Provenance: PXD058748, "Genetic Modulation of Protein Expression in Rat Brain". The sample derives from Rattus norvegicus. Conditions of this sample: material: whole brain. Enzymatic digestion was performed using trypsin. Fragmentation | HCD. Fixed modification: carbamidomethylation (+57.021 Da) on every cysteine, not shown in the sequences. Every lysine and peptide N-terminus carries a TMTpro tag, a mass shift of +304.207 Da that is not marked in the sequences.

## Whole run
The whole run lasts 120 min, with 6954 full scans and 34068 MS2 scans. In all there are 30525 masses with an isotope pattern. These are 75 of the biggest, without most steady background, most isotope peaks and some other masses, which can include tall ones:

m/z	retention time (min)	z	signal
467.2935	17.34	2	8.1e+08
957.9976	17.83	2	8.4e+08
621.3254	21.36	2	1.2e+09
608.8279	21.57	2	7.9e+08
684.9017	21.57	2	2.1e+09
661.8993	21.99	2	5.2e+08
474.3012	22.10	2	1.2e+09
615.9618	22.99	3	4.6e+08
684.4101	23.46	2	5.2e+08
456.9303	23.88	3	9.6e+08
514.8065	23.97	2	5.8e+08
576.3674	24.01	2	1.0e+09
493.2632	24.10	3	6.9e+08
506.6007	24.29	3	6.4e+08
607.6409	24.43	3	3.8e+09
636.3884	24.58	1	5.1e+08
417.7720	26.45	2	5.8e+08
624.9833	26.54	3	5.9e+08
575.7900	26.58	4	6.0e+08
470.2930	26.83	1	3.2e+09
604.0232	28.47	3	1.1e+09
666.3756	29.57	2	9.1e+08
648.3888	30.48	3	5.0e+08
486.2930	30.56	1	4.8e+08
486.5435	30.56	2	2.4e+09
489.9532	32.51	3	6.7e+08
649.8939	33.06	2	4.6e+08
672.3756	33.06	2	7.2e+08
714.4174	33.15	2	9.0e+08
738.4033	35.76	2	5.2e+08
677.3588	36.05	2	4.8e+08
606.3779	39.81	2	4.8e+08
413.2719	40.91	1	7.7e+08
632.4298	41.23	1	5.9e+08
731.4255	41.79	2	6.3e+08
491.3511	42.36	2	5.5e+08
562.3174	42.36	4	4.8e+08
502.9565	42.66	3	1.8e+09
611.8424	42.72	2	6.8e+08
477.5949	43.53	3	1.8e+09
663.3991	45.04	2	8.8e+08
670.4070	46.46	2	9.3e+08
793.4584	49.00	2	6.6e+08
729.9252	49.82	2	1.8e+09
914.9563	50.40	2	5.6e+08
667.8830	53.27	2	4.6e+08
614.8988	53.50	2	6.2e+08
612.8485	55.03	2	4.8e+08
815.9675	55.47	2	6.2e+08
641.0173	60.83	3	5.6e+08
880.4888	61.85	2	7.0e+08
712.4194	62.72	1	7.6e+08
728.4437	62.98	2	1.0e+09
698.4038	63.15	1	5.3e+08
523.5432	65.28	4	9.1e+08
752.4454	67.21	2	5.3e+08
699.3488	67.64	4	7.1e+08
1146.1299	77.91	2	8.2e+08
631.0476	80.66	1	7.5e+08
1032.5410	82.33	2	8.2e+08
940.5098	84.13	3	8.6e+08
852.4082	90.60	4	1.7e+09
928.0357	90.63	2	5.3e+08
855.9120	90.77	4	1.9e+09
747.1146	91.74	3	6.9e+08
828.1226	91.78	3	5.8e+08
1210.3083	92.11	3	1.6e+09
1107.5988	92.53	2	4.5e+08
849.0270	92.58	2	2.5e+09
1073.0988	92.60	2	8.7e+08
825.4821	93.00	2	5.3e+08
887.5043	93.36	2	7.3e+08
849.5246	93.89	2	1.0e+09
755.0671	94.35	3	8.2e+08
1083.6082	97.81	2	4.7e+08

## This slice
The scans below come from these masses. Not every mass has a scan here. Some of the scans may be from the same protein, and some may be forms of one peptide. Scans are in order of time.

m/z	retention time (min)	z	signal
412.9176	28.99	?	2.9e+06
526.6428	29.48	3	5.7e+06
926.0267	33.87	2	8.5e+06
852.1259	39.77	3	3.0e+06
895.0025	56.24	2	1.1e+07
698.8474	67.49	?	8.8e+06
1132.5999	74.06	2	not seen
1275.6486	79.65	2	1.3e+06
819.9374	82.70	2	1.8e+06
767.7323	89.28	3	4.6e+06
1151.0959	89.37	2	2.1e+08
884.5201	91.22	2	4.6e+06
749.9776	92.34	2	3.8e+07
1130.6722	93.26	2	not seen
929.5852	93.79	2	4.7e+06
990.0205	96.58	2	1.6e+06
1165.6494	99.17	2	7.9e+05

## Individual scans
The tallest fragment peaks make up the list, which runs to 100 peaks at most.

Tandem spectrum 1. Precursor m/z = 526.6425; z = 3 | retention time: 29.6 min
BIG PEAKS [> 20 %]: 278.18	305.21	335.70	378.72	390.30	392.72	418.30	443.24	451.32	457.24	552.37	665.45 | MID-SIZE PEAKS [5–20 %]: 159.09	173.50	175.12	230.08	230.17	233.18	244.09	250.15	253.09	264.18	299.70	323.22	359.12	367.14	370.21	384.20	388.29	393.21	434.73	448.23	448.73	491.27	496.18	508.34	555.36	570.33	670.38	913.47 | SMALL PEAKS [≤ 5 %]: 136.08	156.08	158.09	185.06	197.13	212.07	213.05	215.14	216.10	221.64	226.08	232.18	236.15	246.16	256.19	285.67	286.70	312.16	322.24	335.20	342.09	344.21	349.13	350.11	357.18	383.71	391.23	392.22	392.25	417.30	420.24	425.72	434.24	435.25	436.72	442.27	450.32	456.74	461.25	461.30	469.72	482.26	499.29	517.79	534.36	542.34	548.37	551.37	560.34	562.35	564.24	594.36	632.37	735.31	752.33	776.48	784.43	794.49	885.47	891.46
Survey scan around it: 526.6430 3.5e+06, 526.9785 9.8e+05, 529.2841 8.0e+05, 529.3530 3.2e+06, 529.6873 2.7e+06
Ions assigned: [(451.32, "y1 +K"), (552.37, "y2 +T"), (665.45, "y3 +I"), (794.49, "y4 +E"), (418.30, "b1 +L"), (555.36, "b2 +H"), (278.18, "b2^2"), (670.38, "b3 +D"), (335.70, "b3^2"), (784.43, "b4 +N"), (392.72, "b4^2"), (913.47, "b5 +E"), (457.24, "b5^2"), (534.36, "y2-18"), (776.48, "y4-18"), (383.71, "b4-18^2"), (384.20, "b4-17^2"), (448.23, "b5-18^2"), (448.73, "b5-17^2"), (390.30, "a1"), (885.47, "a5"), (197.13, "int(IT-18)"), (215.14, "int(IT)"), (216.10, "int(NE-28)"), (226.08, "int(NE-18)"), (230.08, "int(DN)"), (244.09, "int(NE)"), (253.09, "int(HD)"), (357.18, "int(NEI)"), (359.12, "int(DNE)"), (367.14, "int(HDN)"), (496.18, "int(HDNE)"), (305.21, "whole tag")]
Call: LHDNEITK (very high)
Source protein: Decorin (Dcn, Q01129)

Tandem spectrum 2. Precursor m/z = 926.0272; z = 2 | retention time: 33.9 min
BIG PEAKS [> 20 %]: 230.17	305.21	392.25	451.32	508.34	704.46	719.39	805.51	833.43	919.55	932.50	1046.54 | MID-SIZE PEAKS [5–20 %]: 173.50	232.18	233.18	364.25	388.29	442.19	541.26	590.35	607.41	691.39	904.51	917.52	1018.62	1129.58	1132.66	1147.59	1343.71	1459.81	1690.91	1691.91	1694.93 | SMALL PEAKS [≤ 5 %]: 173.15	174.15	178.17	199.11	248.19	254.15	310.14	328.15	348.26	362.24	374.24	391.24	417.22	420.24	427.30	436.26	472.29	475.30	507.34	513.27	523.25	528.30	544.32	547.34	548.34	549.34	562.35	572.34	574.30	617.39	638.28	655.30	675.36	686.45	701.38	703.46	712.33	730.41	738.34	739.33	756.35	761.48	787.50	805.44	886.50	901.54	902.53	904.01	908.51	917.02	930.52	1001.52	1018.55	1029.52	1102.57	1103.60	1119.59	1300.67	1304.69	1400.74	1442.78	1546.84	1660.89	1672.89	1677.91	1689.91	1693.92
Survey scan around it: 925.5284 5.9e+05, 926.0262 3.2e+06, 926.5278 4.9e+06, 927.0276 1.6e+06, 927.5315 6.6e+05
Ions assigned: [(451.32, "y1 +K"), (508.34, "y2 +G"), (607.41, "y3 +V"), (704.46, "y4 +P"), (805.51, "y5 +T"), (919.55, "y6 +N"), (1018.62, "y7 +V"), (1132.66, "y8 +N"), (1459.81, "y11 +PTE"), (730.41, "y11^2"), (392.25, "b1 +S"), (590.35, "b3 +PT"), (719.39, "b4 +E"), (833.43, "b5 +N"), (932.50, "b6 +V"), (1046.54, "b7 +N"), (1147.59, "b8 +T"), (1343.71, "b10 +PV"), (1400.74, "b11 +G"), (686.45, "y4-18"), (787.50, "y5-18"), (901.54, "y6-18"), (902.53, "y6-17"), (1442.78, "y11-17"), (572.34, "b3-18"), (701.38, "b4-18"), (1029.52, "b7-17"), (1129.58, "b8-18"), (364.25, "a1"), (562.35, "a3"), (691.39, "a4"), (805.44, "a5"), (904.51, "a6"), (1018.55, "a7"), (1119.59, "a8"), (917.02, "p-18^2"), (917.52, "p-17^2"), (199.11, "int(PT)"), (254.15, "int(PVG)"), (310.14, "int(PTE-18)"), (328.15, "int(PTE)"), (442.19, "int(PTEN)"), (541.26, "int(PTENV)"), (655.30, "int(PTENVN)"), (305.21, "whole tag")]
Call: SPTENVNTPVGK (very high)
Source protein: MAP kinase-activating death domain protein (Madd, O08873)

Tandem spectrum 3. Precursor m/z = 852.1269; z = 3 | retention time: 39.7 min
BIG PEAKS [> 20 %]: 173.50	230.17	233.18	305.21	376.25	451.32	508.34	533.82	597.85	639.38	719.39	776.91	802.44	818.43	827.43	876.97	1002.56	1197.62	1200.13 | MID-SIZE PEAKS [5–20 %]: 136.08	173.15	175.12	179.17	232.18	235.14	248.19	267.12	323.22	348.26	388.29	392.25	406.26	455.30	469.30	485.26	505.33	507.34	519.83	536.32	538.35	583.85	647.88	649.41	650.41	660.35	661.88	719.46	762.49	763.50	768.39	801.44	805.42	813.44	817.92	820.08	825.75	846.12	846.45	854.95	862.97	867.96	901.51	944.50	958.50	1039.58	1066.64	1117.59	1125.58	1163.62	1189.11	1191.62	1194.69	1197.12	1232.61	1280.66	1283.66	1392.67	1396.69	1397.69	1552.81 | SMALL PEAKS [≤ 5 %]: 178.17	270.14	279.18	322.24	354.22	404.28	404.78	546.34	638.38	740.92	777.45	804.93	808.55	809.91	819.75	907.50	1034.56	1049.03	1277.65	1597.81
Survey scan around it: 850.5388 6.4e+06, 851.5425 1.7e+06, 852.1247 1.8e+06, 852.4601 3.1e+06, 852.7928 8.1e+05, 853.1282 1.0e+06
Ions assigned: [(451.32, "y1 +K"), (508.34, "y2 +G"), (639.38, "y3 +M"), (802.44, "y4 +Y"), (901.51, "y5 +V"), (1002.56, "y6 +T"), (1117.59, "y7 +D"), (1232.61, "y8 +D"), (376.25, "b1 +A"), (808.55, "b2 +K"), (404.78, "b2^2"), (469.30, "b3^2 +E"), (1066.64, "b4 +E"), (533.82, "b4^2"), (1194.69, "b5 +Q"), (597.85, "b5^2"), (661.88, "b6^2 +Q"), (719.39, "b7^2 +D"), (1552.81, "b8 +D"), (776.91, "b8^2"), (827.43, "b9^2 +T"), (876.97, "b10^2 +V"), (958.50, "b11^2 +Y"), (768.39, "b8-17^2"), (818.43, "b9-18^2"), (867.96, "b10-18^2"), (348.26, "a1"), (846.12, "p-18^3"), (846.45, "p-17^3"), (136.08, "Y immonium"), (305.21, "whole tag")]
Call: AKEEQQDDTVYMGK (very high)
Source protein: Dynactin subunit 1 (Dctn1, P28023)

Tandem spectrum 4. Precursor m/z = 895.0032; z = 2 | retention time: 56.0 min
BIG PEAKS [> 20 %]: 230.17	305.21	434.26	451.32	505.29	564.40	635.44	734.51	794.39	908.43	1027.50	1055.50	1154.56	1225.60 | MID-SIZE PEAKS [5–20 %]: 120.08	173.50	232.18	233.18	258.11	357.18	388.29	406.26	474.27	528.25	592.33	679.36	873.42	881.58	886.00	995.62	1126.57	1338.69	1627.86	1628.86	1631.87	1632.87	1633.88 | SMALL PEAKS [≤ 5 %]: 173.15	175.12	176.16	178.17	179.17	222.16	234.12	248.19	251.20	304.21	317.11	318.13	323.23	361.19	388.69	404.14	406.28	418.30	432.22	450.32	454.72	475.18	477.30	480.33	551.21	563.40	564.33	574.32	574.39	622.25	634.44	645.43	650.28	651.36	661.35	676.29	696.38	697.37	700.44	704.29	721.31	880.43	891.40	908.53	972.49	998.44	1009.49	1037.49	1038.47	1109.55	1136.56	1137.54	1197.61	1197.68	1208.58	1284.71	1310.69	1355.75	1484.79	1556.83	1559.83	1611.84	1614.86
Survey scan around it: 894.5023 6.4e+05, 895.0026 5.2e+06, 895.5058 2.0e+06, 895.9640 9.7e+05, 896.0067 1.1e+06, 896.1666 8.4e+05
Ions assigned: [(451.32, "y1 +K"), (564.40, "y2 +I"), (635.44, "y3 +A"), (734.51, "y4 +V"), (881.58, "y5 +F"), (995.62, "y6 +N"), (1197.68, "y8 +SD"), (1284.71, "y9 +S"), (1355.75, "y10 +A"), (434.26, "b1 +E"), (505.29, "b2 +A"), (592.33, "b3 +S"), (679.36, "b4 +S"), (794.39, "b5 +D"), (908.43, "b6 +N"), (1055.50, "b7 +F"), (1154.56, "b8 +V"), (1225.60, "b9 +A"), (1338.69, "b10 +I"), (574.32, "b3-18"), (661.35, "b4-18"), (891.40, "b6-17"), (1037.49, "b7-18"), (1038.47, "b7-17"), (1136.56, "b8-18"), (1137.54, "b8-17"), (1208.58, "b9-17"), (406.26, "a1"), (477.30, "a2"), (564.33, "a3"), (651.36, "a4"), (880.43, "a6"), (1027.50, "a7"), (1126.57, "a8"), (1197.61, "a9"), (1310.69, "a10"), (886.00, "p-18^2"), (317.11, "int(SDN)"), (361.19, "int(NFV)"), (404.14, "int(SSDN)"), (432.22, "int(NFVA)"), (120.08, "F immonium"), (305.21, "whole tag")]
Call: EASSDNFVAIK (very high)
Source protein: UBX domain-containing protein 4 (Ubxn4, Q5HZY0)

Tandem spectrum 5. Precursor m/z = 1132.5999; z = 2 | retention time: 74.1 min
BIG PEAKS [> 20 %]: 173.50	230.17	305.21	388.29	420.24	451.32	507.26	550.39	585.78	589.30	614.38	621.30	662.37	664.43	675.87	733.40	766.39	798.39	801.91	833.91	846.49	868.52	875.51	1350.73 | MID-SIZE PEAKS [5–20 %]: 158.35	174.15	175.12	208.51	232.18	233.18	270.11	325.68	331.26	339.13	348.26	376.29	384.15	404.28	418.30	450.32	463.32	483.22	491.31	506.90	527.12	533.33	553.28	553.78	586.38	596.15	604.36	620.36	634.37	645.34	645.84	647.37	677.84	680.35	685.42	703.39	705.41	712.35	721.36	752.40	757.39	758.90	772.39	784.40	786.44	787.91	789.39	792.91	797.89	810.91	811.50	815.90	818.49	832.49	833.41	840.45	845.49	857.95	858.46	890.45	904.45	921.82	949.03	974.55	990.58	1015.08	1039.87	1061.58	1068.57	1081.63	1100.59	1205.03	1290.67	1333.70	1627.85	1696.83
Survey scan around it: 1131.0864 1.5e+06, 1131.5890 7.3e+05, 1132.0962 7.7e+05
Ions assigned: [(451.32, "y1 +K"), (614.38, "y2 +Y"), (685.42, "y3 +A"), (832.49, "y4 +F"), (1290.67, "y8"), (645.84, "y8^2"), (420.24, "b1 +D"), (533.33, "b2 +L"), (662.37, "b3 +E"), (733.40, "b4 +A"), (846.49, "b5 +L"), (974.55, "b6 +Q"), (1061.58, "b7 +S"), (634.37, "a3"), (705.41, "a4"), (818.49, "a5"), (305.21, "whole tag")]
Call: DLEALQSQQDFAYK (high)
Source protein: GRIP and coiled-coil domain-containing protein 2 (Gcc2, D3ZZL9)

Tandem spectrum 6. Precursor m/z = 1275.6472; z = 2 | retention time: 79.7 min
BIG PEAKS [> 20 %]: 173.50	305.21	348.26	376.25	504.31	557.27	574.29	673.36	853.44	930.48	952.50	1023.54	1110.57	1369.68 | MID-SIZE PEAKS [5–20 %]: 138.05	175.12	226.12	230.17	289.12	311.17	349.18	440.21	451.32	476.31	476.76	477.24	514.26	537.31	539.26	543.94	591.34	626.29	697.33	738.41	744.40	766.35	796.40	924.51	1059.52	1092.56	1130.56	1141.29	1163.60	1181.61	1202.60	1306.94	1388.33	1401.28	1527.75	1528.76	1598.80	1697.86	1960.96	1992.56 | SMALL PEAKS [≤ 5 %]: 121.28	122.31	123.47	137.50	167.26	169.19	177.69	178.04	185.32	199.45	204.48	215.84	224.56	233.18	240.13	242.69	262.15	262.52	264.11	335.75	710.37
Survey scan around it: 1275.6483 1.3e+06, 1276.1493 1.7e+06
Ions assigned: [(175.12, "y1 +R"), (262.15, "y2 +S"), (349.18, "y3 +S"), (477.24, "y4 +Q"), (574.29, "y5 +P"), (673.36, "y6 +V"), (744.40, "y7 +A"), (930.48, "y8 +W"), (1059.52, "y9 +E"), (1130.56, "y10 +A"), (1369.68, "y13 +PAA"), (1527.75, "y15 +SA"), (1598.80, "y16 +A"), (1697.86, "y17 +V"), (376.25, "b1 +A"), (504.31, "b2 +Q"), (591.34, "b3 +S"), (738.41, "b4 +F"), (853.44, "b5 +D"), (952.50, "b6 +V"), (1023.54, "b7 +A"), (1110.57, "b8 +S"), (1181.61, "b9 +A"), (557.27, "y5-17"), (1092.56, "b8-18"), (1163.60, "b9-18"), (348.26, "a1"), (476.31, "a2"), (924.51, "a6"), (226.12, "int(PQ)"), (240.13, "int(APA)"), (311.17, "int(APAA)"), (440.21, "int(PAAAE)"), (626.29, "int(PAAAEW)"), (305.21, "whole tag"), (1528.76, "y15 isotope")]
Call: AQSFDVASAPAAAEWAVPQSSR (very high)
Source protein: Intersectin-1 (Itsn1, Q9WVE9)

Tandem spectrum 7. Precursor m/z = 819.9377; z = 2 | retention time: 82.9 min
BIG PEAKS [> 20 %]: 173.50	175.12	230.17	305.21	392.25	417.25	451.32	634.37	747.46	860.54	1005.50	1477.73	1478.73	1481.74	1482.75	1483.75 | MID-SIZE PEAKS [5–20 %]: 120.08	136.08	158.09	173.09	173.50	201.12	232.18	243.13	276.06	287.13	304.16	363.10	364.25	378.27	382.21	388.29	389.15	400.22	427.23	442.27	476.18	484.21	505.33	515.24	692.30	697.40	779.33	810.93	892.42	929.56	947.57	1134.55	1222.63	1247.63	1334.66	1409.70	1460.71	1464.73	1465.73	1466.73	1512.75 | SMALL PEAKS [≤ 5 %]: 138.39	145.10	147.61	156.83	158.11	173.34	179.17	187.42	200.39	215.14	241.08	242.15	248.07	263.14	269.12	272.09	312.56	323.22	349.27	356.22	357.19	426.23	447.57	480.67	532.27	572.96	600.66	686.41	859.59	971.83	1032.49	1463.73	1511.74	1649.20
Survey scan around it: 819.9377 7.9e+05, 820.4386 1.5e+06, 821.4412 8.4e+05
Ions assigned: [(175.12, "y1 +R"), (304.16, "y2 +E"), (417.25, "y3 +L"), (532.27, "y4 +D"), (692.30, "y5 +C"), (779.33, "y6 +S"), (892.42, "y7 +L"), (1005.50, "y8 +L"), (1134.55, "y9 +E"), (1247.63, "y10 +L"), (392.25, "b1 +S"), (505.33, "b2 +L"), (634.37, "b3 +E"), (747.46, "b4 +L"), (860.54, "b5 +L"), (947.57, "b6 +S"), (1222.63, "b8 +CD"), (158.09, "y1-17"), (287.13, "y2-17"), (400.22, "y3-17"), (515.24, "y4-17"), (929.56, "b6-18"), (364.25, "a1"), (810.93, "p-18^2"), (201.12, "int(LS)"), (215.14, "int(LE-28)"), (243.13, "int(LE)"), (248.07, "int(SC)"), (276.06, "int(CD)"), (356.22, "int(LEL)"), (363.10, "int(SCD)"), (389.15, "int(CDL)"), (476.18, "int(LSCD)"), (305.21, "whole tag")]
Call: SLELLSCDLER (very high)
Source protein: RCG37902 (Lrrc8b, A6K5Q4)

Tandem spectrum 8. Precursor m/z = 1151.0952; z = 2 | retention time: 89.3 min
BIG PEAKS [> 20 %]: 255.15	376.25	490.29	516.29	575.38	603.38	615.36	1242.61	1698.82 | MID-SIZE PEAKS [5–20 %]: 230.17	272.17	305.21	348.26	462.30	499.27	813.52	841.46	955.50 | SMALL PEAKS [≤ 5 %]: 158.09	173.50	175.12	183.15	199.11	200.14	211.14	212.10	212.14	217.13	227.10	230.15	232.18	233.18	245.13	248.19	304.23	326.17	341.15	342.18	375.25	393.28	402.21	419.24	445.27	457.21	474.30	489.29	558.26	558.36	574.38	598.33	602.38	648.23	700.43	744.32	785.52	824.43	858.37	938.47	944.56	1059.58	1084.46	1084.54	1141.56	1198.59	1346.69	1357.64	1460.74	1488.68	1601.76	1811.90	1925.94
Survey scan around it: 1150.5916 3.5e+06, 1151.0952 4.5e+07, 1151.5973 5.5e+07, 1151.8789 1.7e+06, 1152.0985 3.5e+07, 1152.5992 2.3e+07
Ions assigned: [(175.12, "y1 +R"), (272.17, "y2 +P"), (419.24, "y3 +F"), (516.29, "y4 +P"), (615.36, "y5 +V"), (841.46, "y7 +PE"), (955.50, "y8 +N"), (1084.54, "y9 +E"), (1141.56, "y10 +G"), (1242.61, "y11 +T"), (1357.64, "y12 +D"), (1488.68, "y13 +M"), (1601.76, "y14 +I"), (1698.82, "y15 +P"), (1811.90, "y16 +I"), (1925.94, "y17 +N"), (376.25, "b1 +A"), (490.29, "b2 +N"), (603.38, "b3 +I"), (700.43, "b4 +P"), (813.52, "b5 +I"), (944.56, "b6 +M"), (1059.58, "b7 +D"), (1346.69, "b10 +TGE"), (1460.74, "b11 +N"), (158.09, "y1-17"), (255.15, "y2-17"), (402.21, "y3-17"), (499.27, "y4-17"), (598.33, "y5-17"), (824.43, "y7-17"), (938.47, "y8-17"), (348.26, "a1"), (462.30, "a2"), (575.38, "a3"), (785.52, "a5"), (183.15, "int(IP-28)"), (199.11, "int(PE-28)"), (211.14, "int(IP)"), (212.10, "int(NP)"), (217.13, "int(PF-28)"), (227.10, "int(PE)"), (245.13, "int(PF)"), (326.17, "int(PEV)"), (341.15, "int(ENP)"), (342.18, "int(PIM)"), (457.21, "int(PIMD)"), (558.26, "int(PIMDT)"), (305.21, "whole tag")]
Call: ANIPIMDTGENPEVPFPR (very high)
Source protein: V-type proton ATPase 116 kDa subunit a 1 (Atp6v0a1, P25286)

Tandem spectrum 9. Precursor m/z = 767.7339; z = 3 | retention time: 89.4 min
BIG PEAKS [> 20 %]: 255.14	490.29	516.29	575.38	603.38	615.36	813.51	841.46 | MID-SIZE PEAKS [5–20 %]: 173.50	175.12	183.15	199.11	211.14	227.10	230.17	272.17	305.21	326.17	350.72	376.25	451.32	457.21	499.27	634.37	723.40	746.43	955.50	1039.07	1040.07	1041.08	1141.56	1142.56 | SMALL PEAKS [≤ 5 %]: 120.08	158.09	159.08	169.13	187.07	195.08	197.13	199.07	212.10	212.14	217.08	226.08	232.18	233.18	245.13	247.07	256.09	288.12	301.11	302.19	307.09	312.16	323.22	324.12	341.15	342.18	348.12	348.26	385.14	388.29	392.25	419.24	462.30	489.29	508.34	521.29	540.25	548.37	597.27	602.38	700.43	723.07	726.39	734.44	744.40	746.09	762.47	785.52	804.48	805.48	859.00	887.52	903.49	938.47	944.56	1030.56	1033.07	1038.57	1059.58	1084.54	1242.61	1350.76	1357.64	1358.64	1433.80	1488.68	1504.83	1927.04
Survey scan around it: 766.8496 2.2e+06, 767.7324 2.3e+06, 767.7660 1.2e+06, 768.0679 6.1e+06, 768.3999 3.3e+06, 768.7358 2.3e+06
The same neutral mass as scan 8, at another charge and at about the same time. Recurring here: scan 8's y5, y7, y8, y9, y10, y11, y12 and y13.
Ions assigned: [(175.12, "y1 +R"), (272.17, "y2 +P"), (419.24, "y3 +F"), (516.29, "y4 +P"), (615.36, "y5 +V"), (744.40, "y6 +E"), (841.46, "y7 +P"), (955.50, "y8 +N"), (1084.54, "y9 +E"), (1141.56, "y10 +G"), (1242.61, "y11 +T"), (1357.64, "y12 +D"), (1488.68, "y13 +M"), (376.25, "b1 +A"), (490.29, "b2 +N"), (603.38, "b3 +I"), (700.43, "b4 +P"), (813.51, "b5 +I"), (944.56, "b6 +M"), (1059.58, "b7 +D"), (158.09, "y1-17"), (255.14, "y2-17"), (499.27, "y4-17"), (726.39, "y6-18"), (938.47, "y8-17"), (348.26, "a1"), (462.30, "a2"), (575.38, "a3"), (785.52, "a5"), (159.08, "int(TG)"), (169.13, "int(VP-28)"), (183.15, "int(IP-28)"), (187.07, "int(GE)"), (197.13, "int(VP)"), (199.07, "int(DT-18)"), (199.11, "int(PE-28)"), (211.14, "int(IP)"), (212.10, "int(NP)"), (217.08, "int(DT)"), (227.10, "int(PE)"), (245.13, "int(PF)"), (247.07, "int(MD)"), (288.12, "int(TGE)"), (301.11, "int(GEN)"), (326.17, "int(PEV)"), (341.15, "int(ENP)"), (342.18, "int(PIM)"), (348.12, "int(MDT)"), (457.21, "int(PIMD)"), (120.08, "F immonium"), (305.21, "whole tag"), (1142.56, "y10 isotope")]
Call: ANIPIMDTGENPEVPFPR (very high)
Source protein: V-type proton ATPase 116 kDa subunit a 1 (Atp6v0a1, P25286)

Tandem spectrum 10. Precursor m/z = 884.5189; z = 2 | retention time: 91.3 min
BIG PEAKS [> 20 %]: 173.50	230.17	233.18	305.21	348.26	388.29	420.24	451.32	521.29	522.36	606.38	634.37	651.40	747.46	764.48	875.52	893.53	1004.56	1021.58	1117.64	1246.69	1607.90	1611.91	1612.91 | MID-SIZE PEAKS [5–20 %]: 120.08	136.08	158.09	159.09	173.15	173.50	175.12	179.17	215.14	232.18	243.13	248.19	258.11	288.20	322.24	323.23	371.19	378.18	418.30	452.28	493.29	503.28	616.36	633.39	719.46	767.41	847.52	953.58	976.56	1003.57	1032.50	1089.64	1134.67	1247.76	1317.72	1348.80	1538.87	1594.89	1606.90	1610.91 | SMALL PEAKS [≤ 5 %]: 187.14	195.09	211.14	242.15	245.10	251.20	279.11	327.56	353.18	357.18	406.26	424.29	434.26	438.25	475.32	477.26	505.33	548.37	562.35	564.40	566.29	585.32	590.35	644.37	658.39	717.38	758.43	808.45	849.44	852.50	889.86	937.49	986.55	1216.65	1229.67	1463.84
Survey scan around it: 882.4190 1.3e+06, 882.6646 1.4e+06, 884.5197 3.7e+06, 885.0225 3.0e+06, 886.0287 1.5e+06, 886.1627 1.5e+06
Ions assigned: [(451.32, "y1 +K"), (522.36, "y2 +A"), (651.40, "y3 +E"), (764.48, "y4 +L"), (893.53, "y5 +E"), (1021.58, "y6 +Q"), (1134.67, "y7 +L"), (1247.76, "y8 +L"), (1348.80, "y9 +T"), (420.24, "b1 +D"), (521.29, "b2 +T"), (634.37, "b3 +L"), (747.46, "b4 +L"), (875.52, "b5 +Q"), (1004.56, "b6 +E"), (1117.64, "b7 +L"), (1246.69, "b8 +E"), (1317.72, "b9 +A"), (505.33, "y2-17"), (633.39, "y3-18"), (1003.57, "y6-18"), (503.28, "b2-18"), (616.36, "b3-18"), (986.55, "b6-18"), (1229.67, "b8-17"), (493.29, "a2"), (606.38, "a3"), (719.46, "a4"), (847.52, "a5"), (976.56, "a6"), (1089.64, "a7"), (187.14, "int(TL-28)"), (215.14, "int(TL)"), (242.15, "int(LQ)"), (243.13, "int(EL)"), (258.11, "int(QE)"), (353.18, "int(LQE-18)"), (371.19, "int(LQE)"), (305.21, "whole tag")]
Call: DTLLQELEAK (very high)
Source protein: GRIP and coiled-coil domain-containing protein 2 (Gcc2, D3ZZL9)

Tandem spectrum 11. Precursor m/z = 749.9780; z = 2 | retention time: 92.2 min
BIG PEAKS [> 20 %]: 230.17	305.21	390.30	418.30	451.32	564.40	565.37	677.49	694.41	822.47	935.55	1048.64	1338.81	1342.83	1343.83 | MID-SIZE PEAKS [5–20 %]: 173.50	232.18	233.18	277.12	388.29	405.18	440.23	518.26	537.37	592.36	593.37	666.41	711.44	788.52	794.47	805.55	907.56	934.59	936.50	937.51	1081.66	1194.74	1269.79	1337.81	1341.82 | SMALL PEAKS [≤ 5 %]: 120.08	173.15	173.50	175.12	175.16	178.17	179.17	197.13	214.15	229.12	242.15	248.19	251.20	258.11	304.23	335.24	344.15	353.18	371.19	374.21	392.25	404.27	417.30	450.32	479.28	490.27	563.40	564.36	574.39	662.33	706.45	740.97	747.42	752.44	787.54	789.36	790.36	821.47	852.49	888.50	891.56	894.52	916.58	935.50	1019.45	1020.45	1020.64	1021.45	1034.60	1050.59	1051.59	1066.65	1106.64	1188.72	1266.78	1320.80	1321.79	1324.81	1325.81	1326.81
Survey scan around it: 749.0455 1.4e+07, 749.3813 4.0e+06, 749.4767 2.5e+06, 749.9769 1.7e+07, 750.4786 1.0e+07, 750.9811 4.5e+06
Ions assigned: [(451.32, "y1 +K"), (564.40, "y2 +L"), (677.49, "y3 +I"), (805.55, "y4 +Q"), (934.59, "y5 +E"), (1081.66, "y6 +F"), (418.30, "b1 +L"), (565.37, "b2 +F"), (694.41, "b3 +E"), (822.47, "b4 +Q"), (935.55, "b5 +I"), (1048.64, "b6 +L"), (787.54, "y4-18"), (788.52, "y4-17"), (916.58, "y5-18"), (390.30, "a1"), (537.37, "a2"), (666.41, "a3"), (794.47, "a4"), (907.56, "a5"), (1020.64, "a6"), (740.97, "p-18^2"), (214.15, "int(QI-28)"), (242.15, "int(QI)"), (258.11, "int(EQ)"), (277.12, "int(FE)"), (353.18, "int(EQI-18)"), (371.19, "int(EQI)"), (405.18, "int(FEQ)"), (518.26, "int(FEQI)"), (120.08, "F immonium"), (305.21, "whole tag")]
Call: LFEQILK (very high)
Source protein: Calcium/calmodulin-dependent protein kinase type 1 (Camk1, Q63450)

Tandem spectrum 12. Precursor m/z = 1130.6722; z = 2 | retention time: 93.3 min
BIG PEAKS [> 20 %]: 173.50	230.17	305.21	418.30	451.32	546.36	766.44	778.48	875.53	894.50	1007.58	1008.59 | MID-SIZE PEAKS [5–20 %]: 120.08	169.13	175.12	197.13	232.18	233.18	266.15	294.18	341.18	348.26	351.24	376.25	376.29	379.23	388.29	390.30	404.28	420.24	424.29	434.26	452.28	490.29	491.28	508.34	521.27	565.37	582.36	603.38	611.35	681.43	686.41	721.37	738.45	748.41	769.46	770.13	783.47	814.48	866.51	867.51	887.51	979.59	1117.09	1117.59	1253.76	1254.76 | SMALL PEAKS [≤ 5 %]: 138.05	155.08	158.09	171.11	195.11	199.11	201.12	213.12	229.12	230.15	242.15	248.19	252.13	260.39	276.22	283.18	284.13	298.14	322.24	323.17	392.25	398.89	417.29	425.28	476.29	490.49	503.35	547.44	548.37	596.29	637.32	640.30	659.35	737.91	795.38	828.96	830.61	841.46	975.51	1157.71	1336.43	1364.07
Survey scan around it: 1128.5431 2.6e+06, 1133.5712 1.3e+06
Ions assigned: [(451.32, "y1 +K"), (582.36, "y2 +M"), (681.43, "y3 +V"), (778.48, "y4 +P"), (875.53, "y5 +P"), (1253.76, "y9"), (418.30, "b1 +L"), (546.36, "b2 +Q"), (603.38, "b3 +G"), (766.44, "b4 +Y"), (894.50, "b5 +Q"), (1007.58, "b6 +L"), (390.30, "a1"), (738.45, "a4"), (866.51, "a5"), (979.59, "a6"), (266.15, "int(PPA)"), (294.18, "int(PPV)"), (379.23, "int(LPPA)"), (476.29, "int(PPALP)"), (305.21, "whole tag"), (867.51, "a5 isotope"), (1008.59, "b6 isotope"), (1254.76, "y9 isotope")]
Call: LQGYQLPPALPPVMK (very high)
Source protein: Intersectin-1 (Itsn1, Q9WVE9)

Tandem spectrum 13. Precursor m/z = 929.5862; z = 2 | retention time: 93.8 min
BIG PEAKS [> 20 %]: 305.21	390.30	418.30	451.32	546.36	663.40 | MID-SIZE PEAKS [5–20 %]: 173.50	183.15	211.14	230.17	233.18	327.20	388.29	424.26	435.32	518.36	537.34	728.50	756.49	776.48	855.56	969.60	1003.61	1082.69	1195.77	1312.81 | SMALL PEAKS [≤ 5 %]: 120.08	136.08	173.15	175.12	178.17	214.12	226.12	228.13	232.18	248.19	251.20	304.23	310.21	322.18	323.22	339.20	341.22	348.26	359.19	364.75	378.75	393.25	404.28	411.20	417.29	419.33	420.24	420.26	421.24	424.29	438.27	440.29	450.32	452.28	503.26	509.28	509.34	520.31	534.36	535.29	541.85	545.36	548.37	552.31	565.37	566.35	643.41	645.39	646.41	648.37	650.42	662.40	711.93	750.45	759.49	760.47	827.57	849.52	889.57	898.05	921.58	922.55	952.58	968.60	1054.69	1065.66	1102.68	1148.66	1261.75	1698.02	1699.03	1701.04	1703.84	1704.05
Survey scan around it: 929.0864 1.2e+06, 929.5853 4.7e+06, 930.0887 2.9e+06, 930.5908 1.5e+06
Ions assigned: [(451.32, "y1 +K"), (566.35, "y2 +D"), (663.40, "y3 +P"), (776.48, "y4 +L"), (889.57, "y5 +L"), (1003.61, "y6 +N"), (1102.68, "y7 +V"), (1312.81, "y9 +PI"), (418.30, "b1 +L"), (546.36, "b2 +Q"), (643.41, "b3 +P"), (756.49, "b4 +I"), (855.56, "b5 +V"), (969.60, "b6 +N"), (1082.69, "b7 +L"), (1195.77, "b8 +L"), (645.39, "y3-18"), (711.93, "y10-18^2"), (952.58, "b6-17"), (1065.66, "b7-17"), (390.30, "a1"), (518.36, "a2"), (728.50, "a4"), (827.57, "a5"), (1054.69, "a7"), (183.15, "int(PI-28)"), (211.14, "int(PI)"), (214.12, "int(VN)"), (226.12, "int(QP)"), (228.13, "int(NL)"), (310.21, "int(PIV)"), (327.20, "int(IVN)"), (339.20, "int(QPI)"), (341.22, "int(NLL)"), (424.26, "int(PIVN)"), (438.27, "int(QPIV)"), (440.29, "int(IVNL)"), (537.34, "int(PIVNL)"), (650.42, "int(PIVNLL)"), (305.21, "whole tag")]
Call: LQPIVNLLPDK (very high)
Source protein: Regulator of MON1-CCZ1 complex (Rmc1, Q5PPI8)

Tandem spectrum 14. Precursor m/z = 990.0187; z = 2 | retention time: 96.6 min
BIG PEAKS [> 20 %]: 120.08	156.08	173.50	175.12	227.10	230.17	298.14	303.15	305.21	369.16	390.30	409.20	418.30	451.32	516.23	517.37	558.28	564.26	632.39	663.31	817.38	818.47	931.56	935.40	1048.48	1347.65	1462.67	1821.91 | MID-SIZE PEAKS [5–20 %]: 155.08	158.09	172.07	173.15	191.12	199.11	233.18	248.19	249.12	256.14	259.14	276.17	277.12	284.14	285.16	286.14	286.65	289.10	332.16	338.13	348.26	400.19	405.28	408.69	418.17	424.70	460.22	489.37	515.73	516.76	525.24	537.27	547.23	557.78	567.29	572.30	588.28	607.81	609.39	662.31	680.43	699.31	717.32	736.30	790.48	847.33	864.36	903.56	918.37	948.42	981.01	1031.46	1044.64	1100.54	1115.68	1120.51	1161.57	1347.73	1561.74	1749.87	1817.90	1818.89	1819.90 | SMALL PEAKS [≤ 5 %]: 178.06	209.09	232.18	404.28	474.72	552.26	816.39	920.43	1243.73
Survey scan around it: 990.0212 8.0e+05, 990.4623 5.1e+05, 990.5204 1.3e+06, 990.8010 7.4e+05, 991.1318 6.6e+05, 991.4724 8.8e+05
Ions assigned: [(175.12, "y1 +R"), (276.17, "y2 +T"), (564.26, "y4 +CQ"), (736.30, "y6 +GD"), (864.36, "y7 +Q"), (935.40, "y8 +A"), (1048.48, "y9 +L"), (1161.57, "y10 +L"), (1347.65, "y11 +W"), (1462.67, "y12 +D"), (1561.74, "y13 +V"), (418.30, "b1 +L"), (517.37, "b2 +V"), (632.39, "b3 +D"), (818.47, "b4 +W"), (931.56, "b5 +L"), (1044.64, "b6 +L"), (1115.68, "b7 +A"), (1243.73, "b8 +Q"), (158.09, "y1-17"), (259.14, "y2-17"), (547.23, "y4-17"), (847.33, "y7-17"), (918.37, "y8-17"), (1031.46, "y9-17"), (516.23, "y9-17^2"), (390.30, "a1"), (489.37, "a2"), (790.48, "a4"), (903.56, "a5"), (981.01, "p-18^2"), (289.10, "int(CQ)"), (305.21, "whole tag")]
Call: LVDWLLAQGDCQTR (very high)
Source protein: Phosphatidylinositol 3,4,5-trisphosphate-dependent Rac exchanger 1 protein (Prex1, A0A8I6GLR6)

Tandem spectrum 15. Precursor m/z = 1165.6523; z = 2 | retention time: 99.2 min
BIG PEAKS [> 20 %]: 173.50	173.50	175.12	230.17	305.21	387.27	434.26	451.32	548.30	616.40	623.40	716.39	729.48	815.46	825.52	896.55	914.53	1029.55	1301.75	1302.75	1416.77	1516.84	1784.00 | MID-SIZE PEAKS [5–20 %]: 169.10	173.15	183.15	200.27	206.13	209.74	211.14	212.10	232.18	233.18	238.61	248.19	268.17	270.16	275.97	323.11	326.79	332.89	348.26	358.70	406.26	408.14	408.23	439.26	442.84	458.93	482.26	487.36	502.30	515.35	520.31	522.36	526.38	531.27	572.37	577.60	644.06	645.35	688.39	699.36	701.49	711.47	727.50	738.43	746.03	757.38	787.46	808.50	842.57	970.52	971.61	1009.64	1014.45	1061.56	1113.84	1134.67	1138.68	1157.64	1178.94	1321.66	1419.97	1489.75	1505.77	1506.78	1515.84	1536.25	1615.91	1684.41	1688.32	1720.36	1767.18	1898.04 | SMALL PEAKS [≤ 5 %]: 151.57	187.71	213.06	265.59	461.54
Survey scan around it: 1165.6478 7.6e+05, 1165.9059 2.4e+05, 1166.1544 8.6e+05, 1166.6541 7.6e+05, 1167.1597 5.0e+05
Ions assigned: [(175.12, "y1 +R"), (387.27, "y3 +LV"), (502.30, "y4 +D"), (825.52, "y7 +PII"), (896.55, "y8 +A"), (1009.64, "y9 +L"), (1138.68, "y10 +E"), (1301.75, "y11 +Y"), (1416.77, "y12 +D"), (1515.84, "y13 +V"), (434.26, "b1 +E"), (548.30, "b2 +N"), (645.35, "b3 +P"), (716.39, "b4 +A"), (815.46, "b5 +V"), (914.53, "b6 +V"), (1029.55, "b7 +D"), (1321.66, "b9 +YE"), (1505.77, "b11 +LA"), (808.50, "y7-17"), (531.27, "b2-17"), (699.36, "b4-17"), (406.26, "a1"), (520.31, "a2"), (688.39, "a4"), (787.46, "a5"), (169.10, "int(PA)"), (183.15, "int(PI-28)"), (211.14, "int(PI)"), (212.10, "int(NP)"), (268.17, "int(PAV)"), (408.14, "int(DYE)"), (439.26, "int(PIID)"), (482.26, "int(PAVVD)"), (305.21, "whole tag"), (1302.75, "y11 isotope"), (1506.78, "b11 isotope")]
Call: ENPAVVDYELAPIIDLVR (very high)
Source protein: Complement component C6 (C6, Q811M5)

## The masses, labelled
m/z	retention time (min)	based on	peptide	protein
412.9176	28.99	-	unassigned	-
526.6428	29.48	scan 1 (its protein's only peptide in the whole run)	LHDNEITK	Dcn (rests on one peptide)
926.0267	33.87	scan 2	SPTENVNTPVGK	Madd
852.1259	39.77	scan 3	AKEEQQDDTVYMGK	Dctn1
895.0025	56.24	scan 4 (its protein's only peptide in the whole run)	EASSDNFVAIK	Ubxn4 (rests on one peptide)
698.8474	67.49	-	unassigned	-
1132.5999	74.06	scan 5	DLEALQSQQDFAYK	Gcc2
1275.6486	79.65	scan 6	AQSFDVASAPAAAEWAVPQSSR	Itsn1
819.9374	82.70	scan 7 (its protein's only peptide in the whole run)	SLELLSCDLER	Lrrc8b (rests on one peptide)
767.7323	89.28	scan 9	ANIPIMDTGENPEVPFPR	Atp6v0a1
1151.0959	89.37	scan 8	ANIPIMDTGENPEVPFPR	Atp6v0a1
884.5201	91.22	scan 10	DTLLQELEAK	Gcc2
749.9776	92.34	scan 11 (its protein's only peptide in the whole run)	LFEQILK	Camk1 (rests on one peptide)
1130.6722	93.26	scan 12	LQGYQLPPALPPVMK	Itsn1
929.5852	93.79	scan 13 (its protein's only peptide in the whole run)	LQPIVNLLPDK	Rmc1 (rests on one peptide)
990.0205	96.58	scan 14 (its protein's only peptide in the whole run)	LVDWLLAQGDCQTR	Prex1 (rests on one peptide)
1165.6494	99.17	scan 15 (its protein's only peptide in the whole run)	ENPAVVDYELAPIIDLVR	C6 (rests on one peptide)

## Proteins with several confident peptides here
- Scans 5 and 10: 2 peptides of GRIP and coiled-coil domain-containing protein 2 (Gcc2, D3ZZL9). These scans cover residues 573-582 and 698-711 of its 1679 residues.
- Scans 6 and 12: 2 peptides of Intersectin-1 (Itsn1, Q9WVE9). These scans cover residues 89-103 and 201-222 of its 1713 residues.